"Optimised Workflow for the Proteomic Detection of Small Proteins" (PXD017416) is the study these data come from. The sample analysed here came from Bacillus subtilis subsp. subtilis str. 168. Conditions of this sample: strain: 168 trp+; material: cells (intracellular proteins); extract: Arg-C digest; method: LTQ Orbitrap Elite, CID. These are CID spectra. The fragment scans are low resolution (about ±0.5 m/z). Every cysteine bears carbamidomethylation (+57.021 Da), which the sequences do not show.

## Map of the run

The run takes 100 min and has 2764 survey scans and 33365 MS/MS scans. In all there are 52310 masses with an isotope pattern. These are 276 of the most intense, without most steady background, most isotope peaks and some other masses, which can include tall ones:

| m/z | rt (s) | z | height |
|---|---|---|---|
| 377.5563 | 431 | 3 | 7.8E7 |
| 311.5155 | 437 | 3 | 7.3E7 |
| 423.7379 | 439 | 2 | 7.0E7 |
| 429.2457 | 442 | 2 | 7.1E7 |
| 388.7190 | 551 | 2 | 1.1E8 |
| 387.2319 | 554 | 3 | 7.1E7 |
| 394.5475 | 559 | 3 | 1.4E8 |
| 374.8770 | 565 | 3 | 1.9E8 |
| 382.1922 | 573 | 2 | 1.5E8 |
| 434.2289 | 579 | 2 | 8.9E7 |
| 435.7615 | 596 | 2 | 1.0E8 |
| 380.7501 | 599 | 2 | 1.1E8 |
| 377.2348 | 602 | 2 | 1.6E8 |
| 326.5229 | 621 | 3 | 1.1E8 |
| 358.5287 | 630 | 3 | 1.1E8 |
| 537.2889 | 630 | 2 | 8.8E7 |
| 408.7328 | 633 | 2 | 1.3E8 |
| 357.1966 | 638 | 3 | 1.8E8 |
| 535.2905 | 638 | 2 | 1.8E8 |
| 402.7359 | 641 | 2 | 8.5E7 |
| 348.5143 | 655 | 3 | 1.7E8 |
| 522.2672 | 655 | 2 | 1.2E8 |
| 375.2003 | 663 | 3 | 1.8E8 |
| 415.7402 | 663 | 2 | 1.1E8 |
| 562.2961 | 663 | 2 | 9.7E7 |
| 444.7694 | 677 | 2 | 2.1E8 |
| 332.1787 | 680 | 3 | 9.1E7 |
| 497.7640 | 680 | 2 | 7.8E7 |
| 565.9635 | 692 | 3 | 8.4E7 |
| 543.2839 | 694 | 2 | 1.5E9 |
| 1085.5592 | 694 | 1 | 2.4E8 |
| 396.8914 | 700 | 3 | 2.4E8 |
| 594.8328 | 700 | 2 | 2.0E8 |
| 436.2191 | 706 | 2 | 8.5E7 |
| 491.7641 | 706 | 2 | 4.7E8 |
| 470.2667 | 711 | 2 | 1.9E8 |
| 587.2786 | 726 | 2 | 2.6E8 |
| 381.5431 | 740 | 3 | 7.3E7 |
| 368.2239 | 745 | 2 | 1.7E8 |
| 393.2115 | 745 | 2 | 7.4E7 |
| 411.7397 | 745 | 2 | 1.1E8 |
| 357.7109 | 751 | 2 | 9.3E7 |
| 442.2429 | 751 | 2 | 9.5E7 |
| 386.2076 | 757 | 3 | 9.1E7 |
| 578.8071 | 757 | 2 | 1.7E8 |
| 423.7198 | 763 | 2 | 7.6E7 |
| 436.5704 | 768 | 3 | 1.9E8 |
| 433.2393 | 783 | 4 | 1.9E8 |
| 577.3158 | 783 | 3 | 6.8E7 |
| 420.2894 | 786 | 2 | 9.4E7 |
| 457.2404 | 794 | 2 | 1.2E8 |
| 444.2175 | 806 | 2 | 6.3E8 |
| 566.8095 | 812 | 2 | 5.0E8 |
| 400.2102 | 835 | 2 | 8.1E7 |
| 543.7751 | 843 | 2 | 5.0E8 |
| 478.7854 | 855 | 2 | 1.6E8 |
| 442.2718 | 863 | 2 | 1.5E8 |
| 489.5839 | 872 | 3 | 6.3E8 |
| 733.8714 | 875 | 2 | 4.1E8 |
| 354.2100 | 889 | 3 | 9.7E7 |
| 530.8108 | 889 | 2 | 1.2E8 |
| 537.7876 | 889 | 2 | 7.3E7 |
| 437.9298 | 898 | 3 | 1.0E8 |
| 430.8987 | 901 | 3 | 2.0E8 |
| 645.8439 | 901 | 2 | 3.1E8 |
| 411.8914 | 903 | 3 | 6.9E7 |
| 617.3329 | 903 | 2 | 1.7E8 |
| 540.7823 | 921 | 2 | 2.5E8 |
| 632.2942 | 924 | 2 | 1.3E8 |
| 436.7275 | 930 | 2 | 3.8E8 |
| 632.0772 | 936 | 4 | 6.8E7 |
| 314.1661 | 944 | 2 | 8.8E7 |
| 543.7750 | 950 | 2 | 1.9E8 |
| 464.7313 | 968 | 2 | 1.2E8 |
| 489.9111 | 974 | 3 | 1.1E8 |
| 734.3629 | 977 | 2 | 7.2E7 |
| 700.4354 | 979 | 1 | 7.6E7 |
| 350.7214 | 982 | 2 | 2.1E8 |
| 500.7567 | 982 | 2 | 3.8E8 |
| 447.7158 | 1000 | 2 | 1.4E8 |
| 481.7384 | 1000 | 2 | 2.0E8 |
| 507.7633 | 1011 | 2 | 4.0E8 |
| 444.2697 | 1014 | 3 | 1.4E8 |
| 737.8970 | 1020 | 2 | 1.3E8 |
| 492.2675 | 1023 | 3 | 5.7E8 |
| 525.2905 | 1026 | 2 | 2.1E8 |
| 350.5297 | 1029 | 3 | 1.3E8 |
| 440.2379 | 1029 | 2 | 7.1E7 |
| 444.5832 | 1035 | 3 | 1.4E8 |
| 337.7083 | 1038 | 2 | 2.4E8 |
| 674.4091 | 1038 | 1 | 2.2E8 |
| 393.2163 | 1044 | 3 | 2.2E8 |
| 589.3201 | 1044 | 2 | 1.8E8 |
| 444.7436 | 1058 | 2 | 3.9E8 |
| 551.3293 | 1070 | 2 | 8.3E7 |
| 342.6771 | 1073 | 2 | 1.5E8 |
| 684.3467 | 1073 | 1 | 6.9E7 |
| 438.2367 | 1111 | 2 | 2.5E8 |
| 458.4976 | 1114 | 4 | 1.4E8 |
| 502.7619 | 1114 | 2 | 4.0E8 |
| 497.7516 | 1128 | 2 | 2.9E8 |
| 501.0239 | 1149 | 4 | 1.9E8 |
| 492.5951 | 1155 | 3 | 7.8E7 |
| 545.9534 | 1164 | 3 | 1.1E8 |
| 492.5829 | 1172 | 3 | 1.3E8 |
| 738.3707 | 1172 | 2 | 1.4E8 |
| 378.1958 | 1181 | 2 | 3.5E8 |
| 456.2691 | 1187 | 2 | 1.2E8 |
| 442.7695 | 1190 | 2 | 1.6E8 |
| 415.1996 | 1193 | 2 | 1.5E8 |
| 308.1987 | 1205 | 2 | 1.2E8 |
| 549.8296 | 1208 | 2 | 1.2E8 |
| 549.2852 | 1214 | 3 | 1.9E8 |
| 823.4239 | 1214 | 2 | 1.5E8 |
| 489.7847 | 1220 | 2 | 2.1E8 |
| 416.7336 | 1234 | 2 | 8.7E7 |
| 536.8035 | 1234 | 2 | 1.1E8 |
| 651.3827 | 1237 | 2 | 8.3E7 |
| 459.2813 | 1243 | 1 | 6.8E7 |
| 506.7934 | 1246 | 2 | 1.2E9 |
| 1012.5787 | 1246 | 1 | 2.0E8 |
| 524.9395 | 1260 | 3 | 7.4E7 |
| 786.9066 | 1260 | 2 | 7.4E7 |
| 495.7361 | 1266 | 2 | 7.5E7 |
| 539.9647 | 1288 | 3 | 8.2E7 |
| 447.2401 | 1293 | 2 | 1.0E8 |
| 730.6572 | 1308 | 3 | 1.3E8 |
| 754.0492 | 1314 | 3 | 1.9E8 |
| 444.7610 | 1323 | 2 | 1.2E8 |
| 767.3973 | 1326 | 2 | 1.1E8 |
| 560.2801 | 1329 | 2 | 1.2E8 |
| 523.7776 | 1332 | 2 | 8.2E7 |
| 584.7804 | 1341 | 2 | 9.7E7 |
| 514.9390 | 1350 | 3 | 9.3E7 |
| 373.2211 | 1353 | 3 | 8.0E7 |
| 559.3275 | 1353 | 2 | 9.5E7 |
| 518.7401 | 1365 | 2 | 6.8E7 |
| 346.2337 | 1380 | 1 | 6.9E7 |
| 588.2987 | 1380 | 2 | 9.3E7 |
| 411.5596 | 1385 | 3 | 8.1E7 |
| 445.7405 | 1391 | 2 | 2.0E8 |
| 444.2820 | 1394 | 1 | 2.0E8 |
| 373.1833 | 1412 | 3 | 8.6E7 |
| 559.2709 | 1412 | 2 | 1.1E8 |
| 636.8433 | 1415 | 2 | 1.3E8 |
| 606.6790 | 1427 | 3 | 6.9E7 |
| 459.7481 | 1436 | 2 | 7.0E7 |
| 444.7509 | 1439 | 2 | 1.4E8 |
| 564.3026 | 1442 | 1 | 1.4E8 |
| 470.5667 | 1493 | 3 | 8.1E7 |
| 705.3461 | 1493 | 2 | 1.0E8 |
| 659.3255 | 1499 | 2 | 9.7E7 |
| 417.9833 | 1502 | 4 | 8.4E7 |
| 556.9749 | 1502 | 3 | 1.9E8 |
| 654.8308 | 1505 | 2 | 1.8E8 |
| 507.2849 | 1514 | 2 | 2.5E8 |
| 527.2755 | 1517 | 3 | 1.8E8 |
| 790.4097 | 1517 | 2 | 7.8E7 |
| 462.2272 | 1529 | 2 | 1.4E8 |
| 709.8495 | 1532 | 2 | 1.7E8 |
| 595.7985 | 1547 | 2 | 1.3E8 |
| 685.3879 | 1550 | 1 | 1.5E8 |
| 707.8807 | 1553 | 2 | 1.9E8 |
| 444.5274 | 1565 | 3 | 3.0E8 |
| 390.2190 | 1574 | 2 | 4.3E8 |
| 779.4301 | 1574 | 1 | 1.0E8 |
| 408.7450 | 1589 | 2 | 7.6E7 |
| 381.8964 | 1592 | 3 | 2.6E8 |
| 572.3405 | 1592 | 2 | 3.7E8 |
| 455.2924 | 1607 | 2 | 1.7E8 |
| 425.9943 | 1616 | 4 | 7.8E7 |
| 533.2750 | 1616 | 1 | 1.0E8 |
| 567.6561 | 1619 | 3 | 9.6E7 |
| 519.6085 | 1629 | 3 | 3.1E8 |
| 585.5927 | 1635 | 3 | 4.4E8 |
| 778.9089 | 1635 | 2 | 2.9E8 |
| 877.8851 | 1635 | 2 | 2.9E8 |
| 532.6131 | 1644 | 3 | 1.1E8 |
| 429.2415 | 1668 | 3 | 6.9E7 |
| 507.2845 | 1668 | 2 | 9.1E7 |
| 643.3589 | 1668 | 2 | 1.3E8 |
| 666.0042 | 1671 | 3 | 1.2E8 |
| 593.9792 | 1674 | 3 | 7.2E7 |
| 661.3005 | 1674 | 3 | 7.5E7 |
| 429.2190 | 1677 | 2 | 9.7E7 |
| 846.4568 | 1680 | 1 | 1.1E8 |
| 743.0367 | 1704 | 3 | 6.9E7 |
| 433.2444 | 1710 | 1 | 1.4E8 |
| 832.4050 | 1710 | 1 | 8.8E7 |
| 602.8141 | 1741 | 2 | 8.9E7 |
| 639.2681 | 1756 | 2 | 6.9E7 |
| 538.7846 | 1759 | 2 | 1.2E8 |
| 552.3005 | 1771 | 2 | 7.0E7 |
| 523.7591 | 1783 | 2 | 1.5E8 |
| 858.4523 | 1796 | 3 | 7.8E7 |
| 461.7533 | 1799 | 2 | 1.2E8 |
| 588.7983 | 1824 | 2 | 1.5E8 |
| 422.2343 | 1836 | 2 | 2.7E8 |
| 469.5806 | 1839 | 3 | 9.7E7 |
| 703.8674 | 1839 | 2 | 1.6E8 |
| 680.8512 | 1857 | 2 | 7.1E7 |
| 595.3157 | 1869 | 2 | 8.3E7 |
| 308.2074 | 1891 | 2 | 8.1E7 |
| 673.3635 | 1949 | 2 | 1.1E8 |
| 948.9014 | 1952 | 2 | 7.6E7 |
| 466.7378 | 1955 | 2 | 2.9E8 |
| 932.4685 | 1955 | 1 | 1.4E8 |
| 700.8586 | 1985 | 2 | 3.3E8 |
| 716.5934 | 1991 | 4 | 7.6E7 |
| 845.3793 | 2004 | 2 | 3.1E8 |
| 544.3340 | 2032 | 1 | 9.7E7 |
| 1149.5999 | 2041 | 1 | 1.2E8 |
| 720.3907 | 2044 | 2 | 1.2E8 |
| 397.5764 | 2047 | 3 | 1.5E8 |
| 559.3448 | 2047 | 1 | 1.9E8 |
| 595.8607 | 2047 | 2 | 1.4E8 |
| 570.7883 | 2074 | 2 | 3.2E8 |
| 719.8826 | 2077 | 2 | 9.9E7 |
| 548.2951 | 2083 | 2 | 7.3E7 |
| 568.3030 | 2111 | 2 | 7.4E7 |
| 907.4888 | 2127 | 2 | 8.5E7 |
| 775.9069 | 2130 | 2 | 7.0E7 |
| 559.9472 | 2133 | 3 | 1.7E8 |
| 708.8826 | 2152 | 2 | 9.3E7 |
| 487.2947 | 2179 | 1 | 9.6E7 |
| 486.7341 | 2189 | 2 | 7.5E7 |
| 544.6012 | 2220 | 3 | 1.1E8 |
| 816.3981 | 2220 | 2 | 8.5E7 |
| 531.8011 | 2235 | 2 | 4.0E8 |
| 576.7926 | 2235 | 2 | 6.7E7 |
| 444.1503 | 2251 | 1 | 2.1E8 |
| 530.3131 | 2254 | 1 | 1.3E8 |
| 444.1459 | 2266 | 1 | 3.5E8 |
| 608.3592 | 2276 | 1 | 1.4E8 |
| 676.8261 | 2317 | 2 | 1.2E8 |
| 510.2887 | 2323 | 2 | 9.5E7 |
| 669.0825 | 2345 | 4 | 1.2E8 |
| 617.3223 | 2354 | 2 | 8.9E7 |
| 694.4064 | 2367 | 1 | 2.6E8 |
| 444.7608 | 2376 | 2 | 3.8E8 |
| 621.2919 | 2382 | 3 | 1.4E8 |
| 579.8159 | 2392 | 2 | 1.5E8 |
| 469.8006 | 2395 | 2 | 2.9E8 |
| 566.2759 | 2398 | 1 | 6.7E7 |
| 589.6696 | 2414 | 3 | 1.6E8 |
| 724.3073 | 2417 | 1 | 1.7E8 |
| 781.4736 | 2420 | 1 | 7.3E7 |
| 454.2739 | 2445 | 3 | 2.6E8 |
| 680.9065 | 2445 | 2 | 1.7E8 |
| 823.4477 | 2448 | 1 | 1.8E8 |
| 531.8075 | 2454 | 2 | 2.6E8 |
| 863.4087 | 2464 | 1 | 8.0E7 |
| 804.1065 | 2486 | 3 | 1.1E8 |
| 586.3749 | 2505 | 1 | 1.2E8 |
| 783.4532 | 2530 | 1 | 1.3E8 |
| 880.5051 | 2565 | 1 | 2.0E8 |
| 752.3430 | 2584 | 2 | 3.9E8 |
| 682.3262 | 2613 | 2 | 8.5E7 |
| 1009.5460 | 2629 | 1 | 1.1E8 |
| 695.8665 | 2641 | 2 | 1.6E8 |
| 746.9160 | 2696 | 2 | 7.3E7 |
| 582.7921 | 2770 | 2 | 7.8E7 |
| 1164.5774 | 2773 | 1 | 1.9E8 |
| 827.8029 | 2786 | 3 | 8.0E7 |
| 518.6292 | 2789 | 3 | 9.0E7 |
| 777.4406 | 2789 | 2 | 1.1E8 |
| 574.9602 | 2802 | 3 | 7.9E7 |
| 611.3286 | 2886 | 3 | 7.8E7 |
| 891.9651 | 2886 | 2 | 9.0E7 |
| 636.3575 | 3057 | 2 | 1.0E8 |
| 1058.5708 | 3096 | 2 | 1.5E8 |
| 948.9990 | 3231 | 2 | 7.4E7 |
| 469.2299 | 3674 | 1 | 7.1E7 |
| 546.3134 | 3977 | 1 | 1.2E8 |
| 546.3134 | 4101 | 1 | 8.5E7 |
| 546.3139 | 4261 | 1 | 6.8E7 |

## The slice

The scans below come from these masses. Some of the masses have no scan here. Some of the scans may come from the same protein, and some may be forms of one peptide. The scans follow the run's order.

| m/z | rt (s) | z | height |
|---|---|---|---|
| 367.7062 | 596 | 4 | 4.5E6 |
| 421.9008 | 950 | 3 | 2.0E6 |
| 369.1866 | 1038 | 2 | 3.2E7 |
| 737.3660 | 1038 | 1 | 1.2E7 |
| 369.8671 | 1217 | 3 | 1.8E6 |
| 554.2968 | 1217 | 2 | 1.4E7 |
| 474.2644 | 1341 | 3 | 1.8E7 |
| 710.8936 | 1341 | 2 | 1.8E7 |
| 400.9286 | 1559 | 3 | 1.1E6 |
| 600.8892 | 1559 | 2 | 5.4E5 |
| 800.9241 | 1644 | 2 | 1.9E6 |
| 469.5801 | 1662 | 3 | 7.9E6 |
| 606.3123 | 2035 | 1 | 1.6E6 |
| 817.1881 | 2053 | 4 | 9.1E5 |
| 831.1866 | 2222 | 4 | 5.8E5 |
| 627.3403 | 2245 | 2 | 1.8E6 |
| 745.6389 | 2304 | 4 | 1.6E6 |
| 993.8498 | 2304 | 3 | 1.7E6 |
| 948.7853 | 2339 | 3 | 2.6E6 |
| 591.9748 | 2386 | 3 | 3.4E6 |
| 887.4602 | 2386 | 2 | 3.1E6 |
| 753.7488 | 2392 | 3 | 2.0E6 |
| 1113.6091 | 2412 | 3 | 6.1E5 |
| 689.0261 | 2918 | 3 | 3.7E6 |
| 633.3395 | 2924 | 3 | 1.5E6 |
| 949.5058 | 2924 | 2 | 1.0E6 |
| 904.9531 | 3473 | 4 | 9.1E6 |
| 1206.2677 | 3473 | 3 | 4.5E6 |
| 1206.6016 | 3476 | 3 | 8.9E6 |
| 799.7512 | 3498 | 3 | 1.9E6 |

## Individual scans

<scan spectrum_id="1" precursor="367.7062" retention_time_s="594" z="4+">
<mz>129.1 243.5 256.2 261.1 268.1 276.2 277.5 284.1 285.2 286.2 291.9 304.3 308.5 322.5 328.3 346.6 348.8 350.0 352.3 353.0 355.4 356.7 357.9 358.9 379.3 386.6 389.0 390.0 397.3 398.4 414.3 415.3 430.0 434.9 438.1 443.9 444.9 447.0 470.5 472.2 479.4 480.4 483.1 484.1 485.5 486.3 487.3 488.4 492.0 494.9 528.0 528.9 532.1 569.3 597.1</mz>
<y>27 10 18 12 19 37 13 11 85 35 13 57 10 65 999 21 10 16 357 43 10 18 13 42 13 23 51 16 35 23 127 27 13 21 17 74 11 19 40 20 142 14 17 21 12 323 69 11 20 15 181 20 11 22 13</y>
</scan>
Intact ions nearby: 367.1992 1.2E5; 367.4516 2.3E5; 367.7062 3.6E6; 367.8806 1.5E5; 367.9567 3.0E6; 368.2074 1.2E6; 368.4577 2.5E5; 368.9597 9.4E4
Peptide call: REKPAERDPLTR [confident, 99%]
Peak annotations: 328.3 = b8(3+); 352.3 = y9(3+); 486.3 = y4; 528.0 = y9(2+); 479.4 = y8(2+); 414.3 = b3; 443.9 = y7(2+); 487.3 = y4 iso1; 276.2 = y2; 415.3 = b3 iso1; 129.1 = a1; 492.0 = b8(2+)

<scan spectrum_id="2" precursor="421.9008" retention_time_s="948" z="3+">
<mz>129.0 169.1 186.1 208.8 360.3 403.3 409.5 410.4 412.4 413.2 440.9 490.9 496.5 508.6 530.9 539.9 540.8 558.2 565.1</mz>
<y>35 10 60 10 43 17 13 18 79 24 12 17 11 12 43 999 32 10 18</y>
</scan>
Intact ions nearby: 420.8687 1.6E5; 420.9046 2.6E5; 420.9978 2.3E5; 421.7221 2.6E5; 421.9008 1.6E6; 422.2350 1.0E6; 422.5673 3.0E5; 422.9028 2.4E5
Peptide call: GKPTGFMEIKR [confident, 99%]
Peak annotations: 539.9 = y9(2+); 412.4 = y6(2+); 186.1 = b2; 530.9 = y9-18(2+)

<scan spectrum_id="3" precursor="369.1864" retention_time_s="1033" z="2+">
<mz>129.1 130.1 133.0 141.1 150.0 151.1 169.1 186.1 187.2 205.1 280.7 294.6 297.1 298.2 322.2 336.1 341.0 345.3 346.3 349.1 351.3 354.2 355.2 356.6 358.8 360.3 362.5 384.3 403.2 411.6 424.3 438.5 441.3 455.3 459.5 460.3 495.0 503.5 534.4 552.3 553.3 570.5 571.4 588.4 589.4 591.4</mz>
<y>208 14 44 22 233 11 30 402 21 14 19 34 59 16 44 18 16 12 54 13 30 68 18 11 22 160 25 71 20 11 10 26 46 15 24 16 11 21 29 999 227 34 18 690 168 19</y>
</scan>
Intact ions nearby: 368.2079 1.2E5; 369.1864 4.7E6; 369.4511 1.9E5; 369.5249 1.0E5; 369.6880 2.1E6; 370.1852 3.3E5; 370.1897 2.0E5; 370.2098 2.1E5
Peptide call: GKPTGFM [confident, 99%]
Peak annotations: 552.3 = y5; 588.4 = b6; 186.1 = b2; 150.0 = y1; 553.3 = y5 iso1; 589.4 = b6 iso1; 360.3 = p-18(2+); 384.3 = b4; 354.2 = y3; 297.1 = y2; 441.3 = b5; 570.5 = b6-18; 169.1 = b2-17; 355.2 = y3 iso1

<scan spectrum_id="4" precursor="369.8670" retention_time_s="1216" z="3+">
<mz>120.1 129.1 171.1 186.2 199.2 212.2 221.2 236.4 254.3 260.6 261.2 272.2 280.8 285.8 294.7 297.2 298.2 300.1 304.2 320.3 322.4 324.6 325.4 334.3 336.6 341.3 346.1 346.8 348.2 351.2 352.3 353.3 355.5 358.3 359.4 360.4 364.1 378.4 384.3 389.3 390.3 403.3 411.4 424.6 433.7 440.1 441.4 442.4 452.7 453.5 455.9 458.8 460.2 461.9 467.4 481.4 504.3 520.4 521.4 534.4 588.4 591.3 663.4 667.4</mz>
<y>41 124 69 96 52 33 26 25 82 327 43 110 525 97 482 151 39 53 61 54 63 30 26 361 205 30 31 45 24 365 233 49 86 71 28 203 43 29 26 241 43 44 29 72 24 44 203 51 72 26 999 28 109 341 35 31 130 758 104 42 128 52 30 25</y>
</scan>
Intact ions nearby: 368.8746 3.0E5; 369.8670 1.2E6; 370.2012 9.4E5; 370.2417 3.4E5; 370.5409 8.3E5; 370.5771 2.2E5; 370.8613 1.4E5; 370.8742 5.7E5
Compared with scan 2, this peptide measures about 156.10 Da lighter. Recurring here: that scan's b2. Moved by the same mass, divided by the ion's charge: scan 2's y6(2+) to 334.3 (y5(2+) here), y9(2+) to 461.9 (y8(2+) here).
Peptide call: GKPTGFMEIK [confident, 99%]
Peak annotations: 520.4 = y4; 294.7 = b6(2+); 351.2 = y9(3+) or b7-18(2+); 334.3 = y5(2+); 461.9 = y8(2+); 389.3 = y3; 360.4 = b7(2+); 441.4 = b5; 588.4 = b6; 521.4 = y4 iso1; 285.8 = b6-18(2+); 186.2 = b2; 442.4 = b5 iso1; 390.3 = y3 iso1; 120.1 = imm. F; 481.4 = b9(2+); 384.3 = b4; 221.2 = b5(2+); 667.4 = y5

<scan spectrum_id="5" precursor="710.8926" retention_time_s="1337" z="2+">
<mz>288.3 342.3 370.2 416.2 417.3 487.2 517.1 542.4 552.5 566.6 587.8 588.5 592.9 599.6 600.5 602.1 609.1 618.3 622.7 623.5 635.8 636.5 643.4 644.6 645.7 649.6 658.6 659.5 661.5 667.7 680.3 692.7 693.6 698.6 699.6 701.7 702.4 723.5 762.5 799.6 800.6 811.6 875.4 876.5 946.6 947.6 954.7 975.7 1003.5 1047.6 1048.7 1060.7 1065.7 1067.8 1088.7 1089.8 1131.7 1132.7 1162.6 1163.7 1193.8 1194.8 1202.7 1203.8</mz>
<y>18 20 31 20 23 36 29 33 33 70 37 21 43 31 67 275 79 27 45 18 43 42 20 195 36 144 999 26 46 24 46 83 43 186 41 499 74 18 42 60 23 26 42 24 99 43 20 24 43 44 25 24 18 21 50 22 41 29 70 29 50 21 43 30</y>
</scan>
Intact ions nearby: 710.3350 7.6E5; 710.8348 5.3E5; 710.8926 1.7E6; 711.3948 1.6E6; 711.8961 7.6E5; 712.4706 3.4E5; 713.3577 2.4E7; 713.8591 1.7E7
Peptide call: VKKGEGVTFGGAALS [confident, 99%]
Peak annotations: 658.6 = b14(2+); 701.7 = p-18(2+); 602.1 = b13(2+); 698.6 = b7; 649.6 = b14-18(2+); 946.6 = b9; 799.6 = b8; 1193.8 = y13; 1047.6 = y12-18; 1003.5 = b10; 947.6 = b9 iso1; 1202.7 = b13; 1131.7 = b12; 699.6 = b7 iso1; 542.4 = b5; 599.6 = b6; 1203.8 = b13 iso1; 1132.7 = b12 iso1; 1048.7 = y12-18 iso1; 1060.7 = b11; 800.6 = b8 iso1; 1194.8 = y13 iso1; 723.5 = y8

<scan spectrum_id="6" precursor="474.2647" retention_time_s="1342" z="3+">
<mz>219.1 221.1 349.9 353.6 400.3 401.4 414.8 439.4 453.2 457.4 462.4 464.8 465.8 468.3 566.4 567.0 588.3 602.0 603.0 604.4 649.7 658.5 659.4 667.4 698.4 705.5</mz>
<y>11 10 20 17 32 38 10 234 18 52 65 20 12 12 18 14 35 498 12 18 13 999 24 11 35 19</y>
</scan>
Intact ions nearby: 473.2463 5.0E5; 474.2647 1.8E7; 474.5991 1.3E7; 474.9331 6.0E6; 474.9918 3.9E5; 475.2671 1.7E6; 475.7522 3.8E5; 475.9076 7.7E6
The same neutral mass as scan 5, at another charge and at about the same time. The peaks in common include scan 5's b7, b13(2+) and b14(2+).
Peptide call: VKKGEGVTFGGAALS [probable, 90%]
Peak annotations: 658.5 = b14(2+); 602.0 = b13(2+); 439.4 = b14(3+); 457.4 = y6-18; 588.3 = y13-18(2+); 698.4 = b7

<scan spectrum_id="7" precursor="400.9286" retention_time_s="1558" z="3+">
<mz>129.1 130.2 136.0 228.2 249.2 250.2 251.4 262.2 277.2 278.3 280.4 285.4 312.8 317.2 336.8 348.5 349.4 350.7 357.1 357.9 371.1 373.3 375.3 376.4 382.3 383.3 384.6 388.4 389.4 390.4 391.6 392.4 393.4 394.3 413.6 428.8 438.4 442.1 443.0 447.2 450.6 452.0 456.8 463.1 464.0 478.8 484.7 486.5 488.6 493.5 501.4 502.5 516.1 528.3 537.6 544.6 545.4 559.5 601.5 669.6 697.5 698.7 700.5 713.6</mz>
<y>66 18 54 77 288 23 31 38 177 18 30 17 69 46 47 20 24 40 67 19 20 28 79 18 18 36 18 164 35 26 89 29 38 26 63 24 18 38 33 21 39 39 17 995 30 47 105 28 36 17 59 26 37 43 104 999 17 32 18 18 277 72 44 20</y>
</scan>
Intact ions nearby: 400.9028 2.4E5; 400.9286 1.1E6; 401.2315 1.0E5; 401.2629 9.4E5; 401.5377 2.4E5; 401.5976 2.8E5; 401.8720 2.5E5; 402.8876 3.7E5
Peptide call: IYVKPVLAAVK [confident, 99%]
Peak annotations: 544.6 = y10(2+); 463.1 = y9(2+); 249.2 = a2; 697.5 = y7; 277.2 = b2; 388.4 = y4; 228.2 = y2-18; 698.7 = y7 iso1; 501.4 = y5; 136.0 = imm. Y; 700.5 = b6; 389.4 = y4 iso1; 502.5 = y5 iso1; 349.4 = y7(2+)

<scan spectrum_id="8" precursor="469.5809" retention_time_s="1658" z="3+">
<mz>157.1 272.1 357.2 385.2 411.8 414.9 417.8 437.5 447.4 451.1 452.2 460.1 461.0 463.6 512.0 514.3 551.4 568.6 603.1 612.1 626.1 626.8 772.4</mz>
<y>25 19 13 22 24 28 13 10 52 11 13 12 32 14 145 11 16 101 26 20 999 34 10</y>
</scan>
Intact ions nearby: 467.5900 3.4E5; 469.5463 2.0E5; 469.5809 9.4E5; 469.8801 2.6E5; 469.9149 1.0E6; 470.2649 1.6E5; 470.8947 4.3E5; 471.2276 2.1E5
Peptide call: GVDIEAGYEAVKR [probable, 90%]
Peak annotations: 626.1 = y11(2+); 512.0 = y9(2+); 568.6 = y10(2+); 447.4 = y8(2+); 385.2 = b4

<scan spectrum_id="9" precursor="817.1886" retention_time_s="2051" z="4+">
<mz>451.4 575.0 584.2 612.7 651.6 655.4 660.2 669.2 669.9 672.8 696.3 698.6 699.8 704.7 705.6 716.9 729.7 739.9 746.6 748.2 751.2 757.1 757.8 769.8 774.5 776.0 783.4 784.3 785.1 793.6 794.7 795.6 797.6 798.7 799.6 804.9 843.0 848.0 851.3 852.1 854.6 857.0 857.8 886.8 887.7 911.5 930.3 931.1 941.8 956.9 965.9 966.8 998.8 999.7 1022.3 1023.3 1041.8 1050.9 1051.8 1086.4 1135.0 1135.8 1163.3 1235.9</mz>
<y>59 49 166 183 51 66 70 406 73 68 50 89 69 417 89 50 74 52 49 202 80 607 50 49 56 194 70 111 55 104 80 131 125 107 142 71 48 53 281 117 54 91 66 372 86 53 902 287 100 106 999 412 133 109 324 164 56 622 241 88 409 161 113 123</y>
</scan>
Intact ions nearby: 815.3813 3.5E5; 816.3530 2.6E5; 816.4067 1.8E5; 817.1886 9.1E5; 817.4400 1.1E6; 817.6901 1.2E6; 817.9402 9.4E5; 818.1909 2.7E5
Peptide call: TGKKVAIVGSGPAGLASADQLNQAGHSVTVFER [confident, 99%]
Peak annotations: 965.9 = y18(2+); 930.3 = y17(2+); 1050.9 = y20(2+); 757.1 = y22(3+); 704.7 = b16(2+); 1135.0 = y22(2+); 669.2 = b15(2+); 886.8 = y16(2+); 1022.3 = y19(2+); 748.2 = b17(2+); 776.0 = y23(3+); 612.7 = b14(2+); 584.2 = b13(2+); 998.8 = b11; 797.6 = b8; 1163.3 = y23(2+); 793.6 = y14(2+); 857.0 = y26(3+); 698.6 = b7; 1086.4 = y21(2+); 783.4 = b18(2+); 672.8 = y12(2+); 451.4 = y3; 774.5 = b18-18(2+); 854.6 = b9

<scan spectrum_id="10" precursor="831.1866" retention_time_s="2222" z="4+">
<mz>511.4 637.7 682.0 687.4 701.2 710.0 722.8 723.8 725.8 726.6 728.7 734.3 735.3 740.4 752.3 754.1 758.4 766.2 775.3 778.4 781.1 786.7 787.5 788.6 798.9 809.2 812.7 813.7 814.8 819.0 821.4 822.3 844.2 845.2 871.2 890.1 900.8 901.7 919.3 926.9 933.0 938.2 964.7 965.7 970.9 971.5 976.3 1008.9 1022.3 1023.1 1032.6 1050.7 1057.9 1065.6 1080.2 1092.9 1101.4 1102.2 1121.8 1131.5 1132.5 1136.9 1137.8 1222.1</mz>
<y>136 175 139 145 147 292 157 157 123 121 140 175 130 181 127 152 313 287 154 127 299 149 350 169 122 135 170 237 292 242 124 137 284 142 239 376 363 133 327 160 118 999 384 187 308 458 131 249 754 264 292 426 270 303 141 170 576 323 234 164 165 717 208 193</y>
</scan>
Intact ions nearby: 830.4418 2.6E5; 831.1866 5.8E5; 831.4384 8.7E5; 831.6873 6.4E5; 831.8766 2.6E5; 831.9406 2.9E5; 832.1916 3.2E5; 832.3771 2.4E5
Peptide call: KVAIVGSGPAGLASADQLNQAGHSVTVFERADR [confident, 99%]
Peak annotations: 938.2 = y28(3+); 1022.3 = y18(2+); 1136.9 = y21(2+); 1101.4 = y20(2+); 1050.7 = b12; 964.7 = y17(2+); 890.1 = y26(3+); 900.8 = y16(2+); 758.4 = y21(3+); 970.9 = y29(3+); 1065.6 = y32(3+); 1057.9 = y19(2+); 1121.8 = b13; 775.3 = y6-18; 511.4 = b5

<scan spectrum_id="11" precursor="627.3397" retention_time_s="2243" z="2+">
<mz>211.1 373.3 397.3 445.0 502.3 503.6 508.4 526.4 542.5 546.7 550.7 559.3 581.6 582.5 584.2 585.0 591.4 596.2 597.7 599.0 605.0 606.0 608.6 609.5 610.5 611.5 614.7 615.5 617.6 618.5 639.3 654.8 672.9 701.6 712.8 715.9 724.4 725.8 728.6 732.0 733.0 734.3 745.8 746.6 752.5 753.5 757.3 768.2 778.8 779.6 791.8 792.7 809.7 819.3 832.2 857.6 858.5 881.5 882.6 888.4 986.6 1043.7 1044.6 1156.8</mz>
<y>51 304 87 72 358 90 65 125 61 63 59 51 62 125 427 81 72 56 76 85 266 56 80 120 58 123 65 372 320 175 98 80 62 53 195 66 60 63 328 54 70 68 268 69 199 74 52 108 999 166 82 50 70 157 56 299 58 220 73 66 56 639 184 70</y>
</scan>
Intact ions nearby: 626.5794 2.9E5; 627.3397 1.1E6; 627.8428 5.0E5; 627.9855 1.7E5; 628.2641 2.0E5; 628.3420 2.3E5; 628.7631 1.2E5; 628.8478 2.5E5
Peptide call: PLGEELLEPTR [confident, 99%]
Peak annotations: 1043.7 = y9; 615.5 = y5; 502.3 = y4; 728.6 = y6; 373.3 = y3; 857.6 = y7; 881.5 = b8; 752.5 = b7; 1044.6 = y9 iso1; 526.4 = b5; 397.3 = b4; 753.5 = b7 iso1; 882.6 = b8 iso1; 1156.8 = y10; 508.4 = b5-18; 858.5 = y7 iso1; 986.6 = y8; 211.1 = b2

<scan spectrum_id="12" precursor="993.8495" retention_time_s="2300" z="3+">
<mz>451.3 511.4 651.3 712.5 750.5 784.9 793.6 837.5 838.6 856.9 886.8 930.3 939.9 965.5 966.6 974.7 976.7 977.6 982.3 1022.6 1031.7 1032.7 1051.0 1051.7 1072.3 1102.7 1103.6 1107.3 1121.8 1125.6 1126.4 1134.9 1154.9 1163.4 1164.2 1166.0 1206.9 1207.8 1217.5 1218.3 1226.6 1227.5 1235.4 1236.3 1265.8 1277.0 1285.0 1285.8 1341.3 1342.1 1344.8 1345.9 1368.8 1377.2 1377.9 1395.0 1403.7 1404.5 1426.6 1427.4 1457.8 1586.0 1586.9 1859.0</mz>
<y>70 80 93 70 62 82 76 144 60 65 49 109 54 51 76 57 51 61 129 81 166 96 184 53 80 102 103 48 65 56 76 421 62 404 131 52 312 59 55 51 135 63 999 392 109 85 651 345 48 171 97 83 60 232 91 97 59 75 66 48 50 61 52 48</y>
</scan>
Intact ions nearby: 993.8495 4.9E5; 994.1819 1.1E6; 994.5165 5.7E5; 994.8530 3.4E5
Compared with scan 9, the neutral mass is about 286.20 Da lighter. The peaks in common include that scan's y14(2+), y16(2+), y17(2+), y18(2+), y20(2+), y22(2+), y23(2+) and y26(3+). Moved by the same mass: that scan's b8 to 511.4 (b5 here), b11 to 712.5 (b8 here).
Peptide call: KVAIVGSGPAGLASADQLNQAGHSVTVFER [confident, 99%]
Peak annotations: 1235.4 = y25(2+); 1285.0 = y26(2+); 1134.9 = y22(2+); 1163.4 = y23(2+); 1206.9 = y24(2+); 1377.2 = y28(2+); 1051.0 = y20(2+); 1031.7 = y9; 837.5 = y7; 930.3 = y17(2+); 1102.7 = y10; 1395.0 = b16; 1344.8 = y12; 1032.7 = y9 iso1; 1377.9 = b16-17; 1345.9 = y12 iso1; 1072.3 = b23(2+); 511.4 = b5; 793.6 = y14(2+); 451.3 = y3; 712.5 = b8; 1426.6 = y29(2+); 856.9 = y26(3+); 1121.8 = b13; 750.5 = y6; 1586.0 = y14; 838.6 = y7 iso1; 974.7 = y8; 939.9 = b20(2+); 1586.9 = y14 iso1; 965.5 = y18(2+); 1457.8 = y13; 886.8 = y16(2+); 1859.0 = y17; 1341.3 = y27(2+)

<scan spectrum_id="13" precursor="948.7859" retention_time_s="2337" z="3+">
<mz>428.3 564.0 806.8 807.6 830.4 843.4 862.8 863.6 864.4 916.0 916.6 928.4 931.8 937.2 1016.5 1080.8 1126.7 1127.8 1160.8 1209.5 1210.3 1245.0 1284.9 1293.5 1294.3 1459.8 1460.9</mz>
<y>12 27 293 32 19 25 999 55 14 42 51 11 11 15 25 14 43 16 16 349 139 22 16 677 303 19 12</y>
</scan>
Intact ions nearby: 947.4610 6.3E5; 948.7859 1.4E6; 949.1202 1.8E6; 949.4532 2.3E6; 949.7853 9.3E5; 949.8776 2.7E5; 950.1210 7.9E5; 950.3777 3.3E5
Peptide call: VCPAPCEGSCTLAISDPAVSIKNIER [probable, 90%]
Peak annotations: 862.8 = y24(3+); 1293.5 = y24(2+); 1209.5 = y22(2+); 806.8 = y22(3+); 1126.7 = y10; 916.0 = y25(3+); 564.0 = y10(2+); 1016.5 = y19(2+); 843.4 = a8; 1245.0 = y23(2+); 1127.8 = y10 iso1; 428.3 = b4

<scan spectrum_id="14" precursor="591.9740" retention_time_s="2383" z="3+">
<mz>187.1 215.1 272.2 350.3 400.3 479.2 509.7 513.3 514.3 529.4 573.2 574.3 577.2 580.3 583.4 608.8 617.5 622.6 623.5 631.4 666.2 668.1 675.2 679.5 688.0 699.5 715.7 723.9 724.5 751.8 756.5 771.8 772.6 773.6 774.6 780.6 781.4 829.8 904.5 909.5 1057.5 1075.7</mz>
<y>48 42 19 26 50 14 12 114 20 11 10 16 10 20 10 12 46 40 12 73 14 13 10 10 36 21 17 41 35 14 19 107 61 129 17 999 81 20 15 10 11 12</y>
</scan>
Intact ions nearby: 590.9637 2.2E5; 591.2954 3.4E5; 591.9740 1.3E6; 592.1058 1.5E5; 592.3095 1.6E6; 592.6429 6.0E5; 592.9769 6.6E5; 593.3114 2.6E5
Peptide call: TIIDKGFENGWIQPR [confident, 99%]
Peak annotations: 780.6 = y13(2+); 513.3 = y4; 771.8 = y13-18(2+) or y13-17(2+); 631.4 = b11(2+); 400.3 = y3; 187.1 = a2; 215.1 = b2; 723.9 = y12(2+); 688.0 = b12(2+); 350.3 = y5(2+); 699.5 = y5; 514.3 = y4 iso1; 904.5 = b8

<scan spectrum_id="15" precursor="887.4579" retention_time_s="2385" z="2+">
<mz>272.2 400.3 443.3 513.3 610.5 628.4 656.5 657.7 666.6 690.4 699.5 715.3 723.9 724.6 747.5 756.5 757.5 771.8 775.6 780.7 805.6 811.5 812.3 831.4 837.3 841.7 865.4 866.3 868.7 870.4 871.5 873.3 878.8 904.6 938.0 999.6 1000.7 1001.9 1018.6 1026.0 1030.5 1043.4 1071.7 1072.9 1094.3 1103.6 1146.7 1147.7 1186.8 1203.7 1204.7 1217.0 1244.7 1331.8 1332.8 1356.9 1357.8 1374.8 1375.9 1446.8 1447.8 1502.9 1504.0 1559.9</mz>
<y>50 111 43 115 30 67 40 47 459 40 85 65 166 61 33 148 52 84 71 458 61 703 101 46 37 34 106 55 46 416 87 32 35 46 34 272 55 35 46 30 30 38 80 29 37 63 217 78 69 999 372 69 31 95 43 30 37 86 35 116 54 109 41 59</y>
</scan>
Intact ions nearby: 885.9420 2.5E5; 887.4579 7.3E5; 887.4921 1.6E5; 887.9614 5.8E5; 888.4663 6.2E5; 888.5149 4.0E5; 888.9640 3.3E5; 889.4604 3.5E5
Same neutral mass as scan 14, at another charge and at about the same time. Recurring here: that scan's b8, y3, y4, y5, y12(2+) and y13(2+).
Peptide call: TIIDKGFENGWIQPR [confident, 99%]
Peak annotations: 1203.7 = y10; 666.6 = y11(2+); 780.7 = y13(2+); 870.4 = y7; 1204.7 = y10 iso1; 999.6 = y8; 1146.7 = y9; 723.9 = y12(2+); 756.5 = y6; 1446.8 = y12; 513.3 = y4; 400.3 = y3; 1502.9 = b13; 1331.8 = y11; 871.5 = y7 iso1; 1374.8 = b12; 699.5 = y5; 771.8 = y13-18(2+); 1147.7 = y9 iso1; 775.6 = b7; 628.4 = b6; 1559.9 = y13; 1447.8 = y12 iso1; 272.2 = y2; 904.6 = b8; 1018.6 = b9; 1332.8 = y11 iso1; 443.3 = b4; 1504.0 = b13 iso1; 1357.8 = b12-17; 1375.9 = b12 iso1; 1244.7 = b11-17; 1356.9 = b12-18; 610.5 = b6-18

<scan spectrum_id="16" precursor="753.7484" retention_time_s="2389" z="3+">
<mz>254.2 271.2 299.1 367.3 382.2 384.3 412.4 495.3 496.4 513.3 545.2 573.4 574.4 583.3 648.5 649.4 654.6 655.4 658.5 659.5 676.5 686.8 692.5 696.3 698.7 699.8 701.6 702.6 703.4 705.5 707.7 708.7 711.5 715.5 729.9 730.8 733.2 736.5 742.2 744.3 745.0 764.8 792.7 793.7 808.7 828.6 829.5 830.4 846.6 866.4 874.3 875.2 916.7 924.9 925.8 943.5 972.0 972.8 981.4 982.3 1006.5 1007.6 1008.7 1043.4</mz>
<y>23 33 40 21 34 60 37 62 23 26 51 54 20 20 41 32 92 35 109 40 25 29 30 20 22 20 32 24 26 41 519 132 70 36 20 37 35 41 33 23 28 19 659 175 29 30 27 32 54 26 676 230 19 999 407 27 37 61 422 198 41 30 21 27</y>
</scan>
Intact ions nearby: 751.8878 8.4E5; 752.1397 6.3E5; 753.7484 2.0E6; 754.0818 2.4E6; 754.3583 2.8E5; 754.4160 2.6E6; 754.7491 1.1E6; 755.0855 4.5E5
Peptide call: AGGLLTYGIPNMKLEKGIVER [confident, 99%]
Peak annotations: 924.9 = y16(2+); 874.3 = y15(2+); 792.7 = y14(2+); 707.7 = y12(2+); 981.4 = y17(2+); 654.6 = y17(3+); 495.3 = b6-18; 846.6 = b9; 573.4 = y5; 299.1 = b4; 412.4 = b5; 830.4 = y7; 701.6 = y6; 513.3 = b6; 676.5 = b7; 496.4 = b6-18 iso1; 574.4 = y5 iso1

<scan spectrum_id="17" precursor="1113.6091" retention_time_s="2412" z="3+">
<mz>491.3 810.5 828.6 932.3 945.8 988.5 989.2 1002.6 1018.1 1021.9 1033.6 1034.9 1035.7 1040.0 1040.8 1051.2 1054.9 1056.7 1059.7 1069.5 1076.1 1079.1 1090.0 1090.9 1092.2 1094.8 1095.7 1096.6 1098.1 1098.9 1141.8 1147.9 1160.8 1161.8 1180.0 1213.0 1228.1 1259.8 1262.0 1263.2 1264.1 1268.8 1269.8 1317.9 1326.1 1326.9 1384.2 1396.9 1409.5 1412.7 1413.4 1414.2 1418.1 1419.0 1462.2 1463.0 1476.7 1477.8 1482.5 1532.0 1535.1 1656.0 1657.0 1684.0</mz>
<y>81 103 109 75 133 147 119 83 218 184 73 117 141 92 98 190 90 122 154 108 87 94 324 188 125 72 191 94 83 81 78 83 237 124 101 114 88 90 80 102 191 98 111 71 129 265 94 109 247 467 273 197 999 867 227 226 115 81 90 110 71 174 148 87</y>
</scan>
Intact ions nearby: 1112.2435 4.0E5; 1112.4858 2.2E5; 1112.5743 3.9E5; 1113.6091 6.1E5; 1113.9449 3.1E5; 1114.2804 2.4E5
Peptide call: IYVKPVLAAVKSGKIDGMAHVTGGGFIENIPR selected as M+1 [likely, 80%]; IYVKPVLAAVKSGKIDGMAHVTGGGFIEN(+0.98)IPR [unlikely, 10%]
A deamidated peptide is hard to tell from a heavier isotope of the unmodified one.
Peak annotations, taking the likeliest candidate: 1418.1 = y28(2+); 1090.0 = b21(2+); 1326.9 = b13; 1160.8 = y11; 1656.0 = y16; 1059.7 = y10; 1657.0 = y16 iso1; 988.5 = y29(3+); 945.8 = y28(3+) or y8; 1161.8 = y11 iso1; 1269.8 = b12; 828.6 = y16(2+); 1396.9 = y13; 1263.2 = y25(2+); 1054.9 = b10; 1259.8 = y12; 1002.6 = y9

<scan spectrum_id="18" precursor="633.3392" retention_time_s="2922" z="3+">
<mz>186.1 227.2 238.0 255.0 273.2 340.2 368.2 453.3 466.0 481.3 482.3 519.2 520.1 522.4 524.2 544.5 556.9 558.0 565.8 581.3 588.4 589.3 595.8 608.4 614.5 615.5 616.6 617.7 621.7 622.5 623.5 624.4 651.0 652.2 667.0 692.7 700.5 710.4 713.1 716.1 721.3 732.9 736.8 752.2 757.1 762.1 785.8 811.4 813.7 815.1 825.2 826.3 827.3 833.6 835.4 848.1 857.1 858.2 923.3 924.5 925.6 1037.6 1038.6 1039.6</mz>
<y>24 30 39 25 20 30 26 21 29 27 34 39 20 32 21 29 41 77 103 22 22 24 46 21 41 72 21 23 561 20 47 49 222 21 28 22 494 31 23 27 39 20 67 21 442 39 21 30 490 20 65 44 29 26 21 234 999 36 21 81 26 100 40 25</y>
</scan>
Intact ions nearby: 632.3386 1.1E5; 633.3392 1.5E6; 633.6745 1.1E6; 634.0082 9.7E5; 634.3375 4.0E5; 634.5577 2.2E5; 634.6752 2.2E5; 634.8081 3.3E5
Peptide call: GQSLIVWAINEGREVAR [confident, 99%]
Peak annotations: 857.1 = y15(2+); 700.5 = y12(2+); 813.7 = y14(2+); 757.1 = y13(2+); 848.1 = y15-18(2+); 651.0 = y11(2+); 565.8 = y15-18(3+); 558.0 = y10(2+); 482.3 = b5-17; 522.4 = y9(2+); 466.0 = y8(2+); 481.3 = b5-18; 368.2 = b4-18; 186.1 = b2; 713.1 = b13(2+); 581.3 = b6-17; 273.2 = b3

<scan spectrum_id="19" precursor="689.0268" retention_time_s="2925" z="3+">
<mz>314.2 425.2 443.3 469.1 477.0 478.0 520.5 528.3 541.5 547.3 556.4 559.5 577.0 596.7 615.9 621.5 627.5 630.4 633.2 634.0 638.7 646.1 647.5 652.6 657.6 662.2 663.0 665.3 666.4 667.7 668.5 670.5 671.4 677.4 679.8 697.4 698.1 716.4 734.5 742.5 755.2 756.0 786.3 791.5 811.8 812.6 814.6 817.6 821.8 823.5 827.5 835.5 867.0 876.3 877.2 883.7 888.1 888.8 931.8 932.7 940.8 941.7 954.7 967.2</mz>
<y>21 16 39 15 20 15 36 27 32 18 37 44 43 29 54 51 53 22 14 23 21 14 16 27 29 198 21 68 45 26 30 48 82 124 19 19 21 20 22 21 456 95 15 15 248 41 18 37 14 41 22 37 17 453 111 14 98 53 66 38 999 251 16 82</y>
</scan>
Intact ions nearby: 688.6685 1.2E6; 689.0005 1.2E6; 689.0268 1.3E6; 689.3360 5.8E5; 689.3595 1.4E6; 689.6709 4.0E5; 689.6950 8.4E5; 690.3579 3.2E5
Peptide call: VADLEKQVAYLTSKVEGTN [probable, 90%]
Peak annotations: 888.1 = b16(2+); 967.2 = b18(2+); 615.9 = b11(2+); 559.5 = b10(2+); 823.5 = b15(2+); 835.5 = y8; 528.3 = b5; 716.4 = y7-18

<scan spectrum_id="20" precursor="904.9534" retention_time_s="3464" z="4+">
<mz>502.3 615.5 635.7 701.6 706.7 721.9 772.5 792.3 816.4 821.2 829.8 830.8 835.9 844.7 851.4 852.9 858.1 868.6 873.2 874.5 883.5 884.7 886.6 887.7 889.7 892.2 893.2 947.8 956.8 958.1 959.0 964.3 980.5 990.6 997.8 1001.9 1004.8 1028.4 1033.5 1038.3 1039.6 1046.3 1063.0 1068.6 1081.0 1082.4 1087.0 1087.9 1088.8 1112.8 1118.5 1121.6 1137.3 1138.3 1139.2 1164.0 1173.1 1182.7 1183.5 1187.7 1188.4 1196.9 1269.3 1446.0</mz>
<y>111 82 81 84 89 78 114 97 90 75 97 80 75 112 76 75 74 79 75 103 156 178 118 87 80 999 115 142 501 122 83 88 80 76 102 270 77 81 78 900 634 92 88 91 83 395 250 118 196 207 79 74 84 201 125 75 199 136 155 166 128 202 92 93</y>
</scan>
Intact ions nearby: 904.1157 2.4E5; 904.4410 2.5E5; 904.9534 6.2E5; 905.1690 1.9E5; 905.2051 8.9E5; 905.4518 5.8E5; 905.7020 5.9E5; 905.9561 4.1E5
Peptide call: KVLLDDAELDLDTTYEPFERPLGEELLEPTR [confident, 99%]
Peak annotations: 892.2 = y15(2+); 1038.3 = y17(2+); 956.8 = y16(2+); 1082.4 = b28(3+); 1112.8 = b10; 1196.9 = y20(2+); 1088.8 = y18(2+); 884.7 = b8; 1182.7 = b20(2+); 502.3 = y4; 615.5 = y5; 980.5 = b9-17; 835.9 = y21(3+); 821.2 = b21(3+)

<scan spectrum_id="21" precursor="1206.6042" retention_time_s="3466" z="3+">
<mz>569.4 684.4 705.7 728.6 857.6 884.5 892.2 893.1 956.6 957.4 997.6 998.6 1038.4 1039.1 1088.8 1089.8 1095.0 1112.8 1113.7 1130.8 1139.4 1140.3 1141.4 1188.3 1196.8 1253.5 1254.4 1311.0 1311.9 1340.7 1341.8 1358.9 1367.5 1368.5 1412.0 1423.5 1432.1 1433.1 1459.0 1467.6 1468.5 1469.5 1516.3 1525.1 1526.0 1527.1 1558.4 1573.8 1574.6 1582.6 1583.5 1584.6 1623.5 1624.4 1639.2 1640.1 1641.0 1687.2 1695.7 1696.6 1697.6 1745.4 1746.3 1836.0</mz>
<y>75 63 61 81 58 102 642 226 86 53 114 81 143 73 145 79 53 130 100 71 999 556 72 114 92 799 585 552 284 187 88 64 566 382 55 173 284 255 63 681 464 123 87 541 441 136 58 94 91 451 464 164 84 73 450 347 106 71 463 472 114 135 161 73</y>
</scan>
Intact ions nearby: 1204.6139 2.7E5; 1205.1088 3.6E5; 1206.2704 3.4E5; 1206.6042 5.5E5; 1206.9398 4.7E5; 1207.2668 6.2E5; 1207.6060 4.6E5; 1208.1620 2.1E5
Peptide call: not identified

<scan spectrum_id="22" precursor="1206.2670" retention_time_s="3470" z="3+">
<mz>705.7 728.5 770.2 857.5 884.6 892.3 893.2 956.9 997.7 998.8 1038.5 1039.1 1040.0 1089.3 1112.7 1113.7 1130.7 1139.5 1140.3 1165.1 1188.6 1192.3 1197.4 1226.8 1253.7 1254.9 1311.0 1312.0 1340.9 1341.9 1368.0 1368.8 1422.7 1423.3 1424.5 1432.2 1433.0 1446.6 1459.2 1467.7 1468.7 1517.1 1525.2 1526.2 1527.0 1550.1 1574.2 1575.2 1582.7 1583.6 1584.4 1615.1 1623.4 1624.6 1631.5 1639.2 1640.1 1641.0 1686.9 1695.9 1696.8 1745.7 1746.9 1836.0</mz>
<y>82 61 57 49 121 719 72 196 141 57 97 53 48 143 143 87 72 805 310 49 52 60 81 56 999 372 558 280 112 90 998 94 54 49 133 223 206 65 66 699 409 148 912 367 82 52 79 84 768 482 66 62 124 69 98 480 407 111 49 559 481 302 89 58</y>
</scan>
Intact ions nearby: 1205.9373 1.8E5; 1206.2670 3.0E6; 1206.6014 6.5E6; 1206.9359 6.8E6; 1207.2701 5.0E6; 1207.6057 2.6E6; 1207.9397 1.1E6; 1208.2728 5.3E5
The same neutral mass as scan 20, at another charge and at about the same time. Recurring here: scan 20's b8, b10, y15(2+), y16(2+) and y17(2+).
Peptide call: KVLLDDAELDLDTTYEPFERPLGEELLEPTR [confident, 99%]
Peak annotations: 1253.7 = y11; 1139.5 = y19(2+); 1582.7 = y27(2+); 892.3 = y15(2+); 1467.7 = y25(2+); 1311.0 = y22(2+); 1639.2 = y28(2+); 1254.9 = y11 iso1; 1432.2 = y24(2+); 956.9 = y16(2+); 1112.7 = b10; 997.7 = b9; 884.6 = b8; 1340.9 = b12; 1038.5 = y17(2+); 1341.9 = b12 iso1; 1113.7 = b10 iso1; 705.7 = y12(2+); 728.5 = y6; 998.8 = b9 iso1; 770.2 = y13(2+); 1422.7 = y24-18(2+); 857.5 = y7

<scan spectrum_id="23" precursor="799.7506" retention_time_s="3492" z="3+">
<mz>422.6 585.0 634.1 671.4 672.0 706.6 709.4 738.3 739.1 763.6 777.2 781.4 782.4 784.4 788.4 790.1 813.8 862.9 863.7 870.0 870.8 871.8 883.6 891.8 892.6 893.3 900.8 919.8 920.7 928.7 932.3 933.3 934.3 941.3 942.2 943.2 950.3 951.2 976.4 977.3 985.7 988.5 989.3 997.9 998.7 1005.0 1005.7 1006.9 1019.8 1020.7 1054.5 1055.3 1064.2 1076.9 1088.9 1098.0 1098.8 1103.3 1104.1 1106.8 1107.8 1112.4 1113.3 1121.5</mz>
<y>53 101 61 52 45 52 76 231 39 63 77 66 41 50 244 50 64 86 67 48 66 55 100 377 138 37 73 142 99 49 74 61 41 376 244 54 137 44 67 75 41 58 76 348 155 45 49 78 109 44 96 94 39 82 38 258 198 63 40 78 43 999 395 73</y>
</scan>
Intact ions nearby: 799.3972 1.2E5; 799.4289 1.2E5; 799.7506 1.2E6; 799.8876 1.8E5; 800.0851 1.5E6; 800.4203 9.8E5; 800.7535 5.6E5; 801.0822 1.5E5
Peptide call: GQSLIVWAINEGREVAREVDR [possible, 40%]
Peak annotations: 1112.4 = b20(2+); 738.3 = y19(3+); 950.3 = y16(2+); 585.0 = y10-18(2+); 862.9 = b16(2+); 1106.8 = y19(2+); 784.4 = b7; 1005.0 = b18(2+)

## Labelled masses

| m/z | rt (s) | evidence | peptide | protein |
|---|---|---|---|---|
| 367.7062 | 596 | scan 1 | REKPAERDPLTR | gltB |
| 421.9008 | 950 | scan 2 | GKPTGFMEIKR | gltB |
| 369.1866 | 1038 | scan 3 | GKPTGFM | gltB |
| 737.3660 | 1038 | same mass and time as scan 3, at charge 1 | GKPTGFM | gltB |
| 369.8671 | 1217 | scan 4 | GKPTGFMEIK | gltB |
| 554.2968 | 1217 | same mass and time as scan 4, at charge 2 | GKPTGFMEIK | gltB |
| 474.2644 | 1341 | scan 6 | VKKGEGVTFGGAALS | purM |
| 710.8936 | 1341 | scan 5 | VKKGEGVTFGGAALS | purM |
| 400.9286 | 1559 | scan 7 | IYVKPVLAAVK | purM |
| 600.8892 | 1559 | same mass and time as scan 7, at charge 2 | IYVKPVLAAVK | purM |
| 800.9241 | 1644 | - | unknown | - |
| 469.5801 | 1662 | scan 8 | GVDIEAGYEAVKR | purM |
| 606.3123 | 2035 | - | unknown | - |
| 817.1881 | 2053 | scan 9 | TGKKVAIVGSGPAGLASADQLNQAGHSVTVFER | gltB |
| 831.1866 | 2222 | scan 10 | KVAIVGSGPAGLASADQLNQAGHSVTVFERADR | gltB |
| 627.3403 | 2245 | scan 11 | PLGEELLEPTR | purM |
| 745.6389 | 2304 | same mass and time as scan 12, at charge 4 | KVAIVGSGPAGLASADQLNQAGHSVTVFER | gltB |
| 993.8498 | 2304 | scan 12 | KVAIVGSGPAGLASADQLNQAGHSVTVFER | gltB |
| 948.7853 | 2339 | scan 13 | VCPAPCEGSCTLAISDPAVSIKNIER | gltB |
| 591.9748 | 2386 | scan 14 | TIIDKGFENGWIQPR | gltB |
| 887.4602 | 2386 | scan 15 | TIIDKGFENGWIQPR | gltB |
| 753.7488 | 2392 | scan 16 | AGGLLTYGIPNMKLEKGIVER | gltB |
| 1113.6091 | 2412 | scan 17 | IYVKPVLAAVKSGKIDGMAHVTGGGFIENIPR selected as M+1 (uncertain) | purM |
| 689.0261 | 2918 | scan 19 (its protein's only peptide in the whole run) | VADLEKQVAYLTSKVEGTN | yorD (rests on one peptide) |
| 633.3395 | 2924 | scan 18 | GQSLIVWAINEGREVAR | gltB |
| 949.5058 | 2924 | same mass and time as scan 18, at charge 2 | GQSLIVWAINEGREVAR | gltB |
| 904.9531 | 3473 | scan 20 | KVLLDDAELDLDTTYEPFERPLGEELLEPTR | purM |
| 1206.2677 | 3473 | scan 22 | KVLLDDAELDLDTTYEPFERPLGEELLEPTR | purM |
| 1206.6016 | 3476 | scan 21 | unknown | - |
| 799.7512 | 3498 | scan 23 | GQSLIVWAINEGREVAREVDR (only a guess) | gltB, if the peptide is right |

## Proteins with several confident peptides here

- Scans 1, 2, 3, 4, 9, 10, 12, 13, 14, 15, 16 and 18: 11 peptides of Glutamate synthase [NADPH] small chain (gltB, O34399). These scans cover residues 2-23, 105-145, 151-207 and 464-480 of its 493 residues. Scan 23 may belong here too.
- Scans 5, 6, 7, 8, 11, 17, 20 and 22: 6 peptides of Phosphoribosylformylglycinamidine cyclo-ligase (purM, P12043). These scans cover residues 9-21, 196-258 and 332-346 of its 346 residues.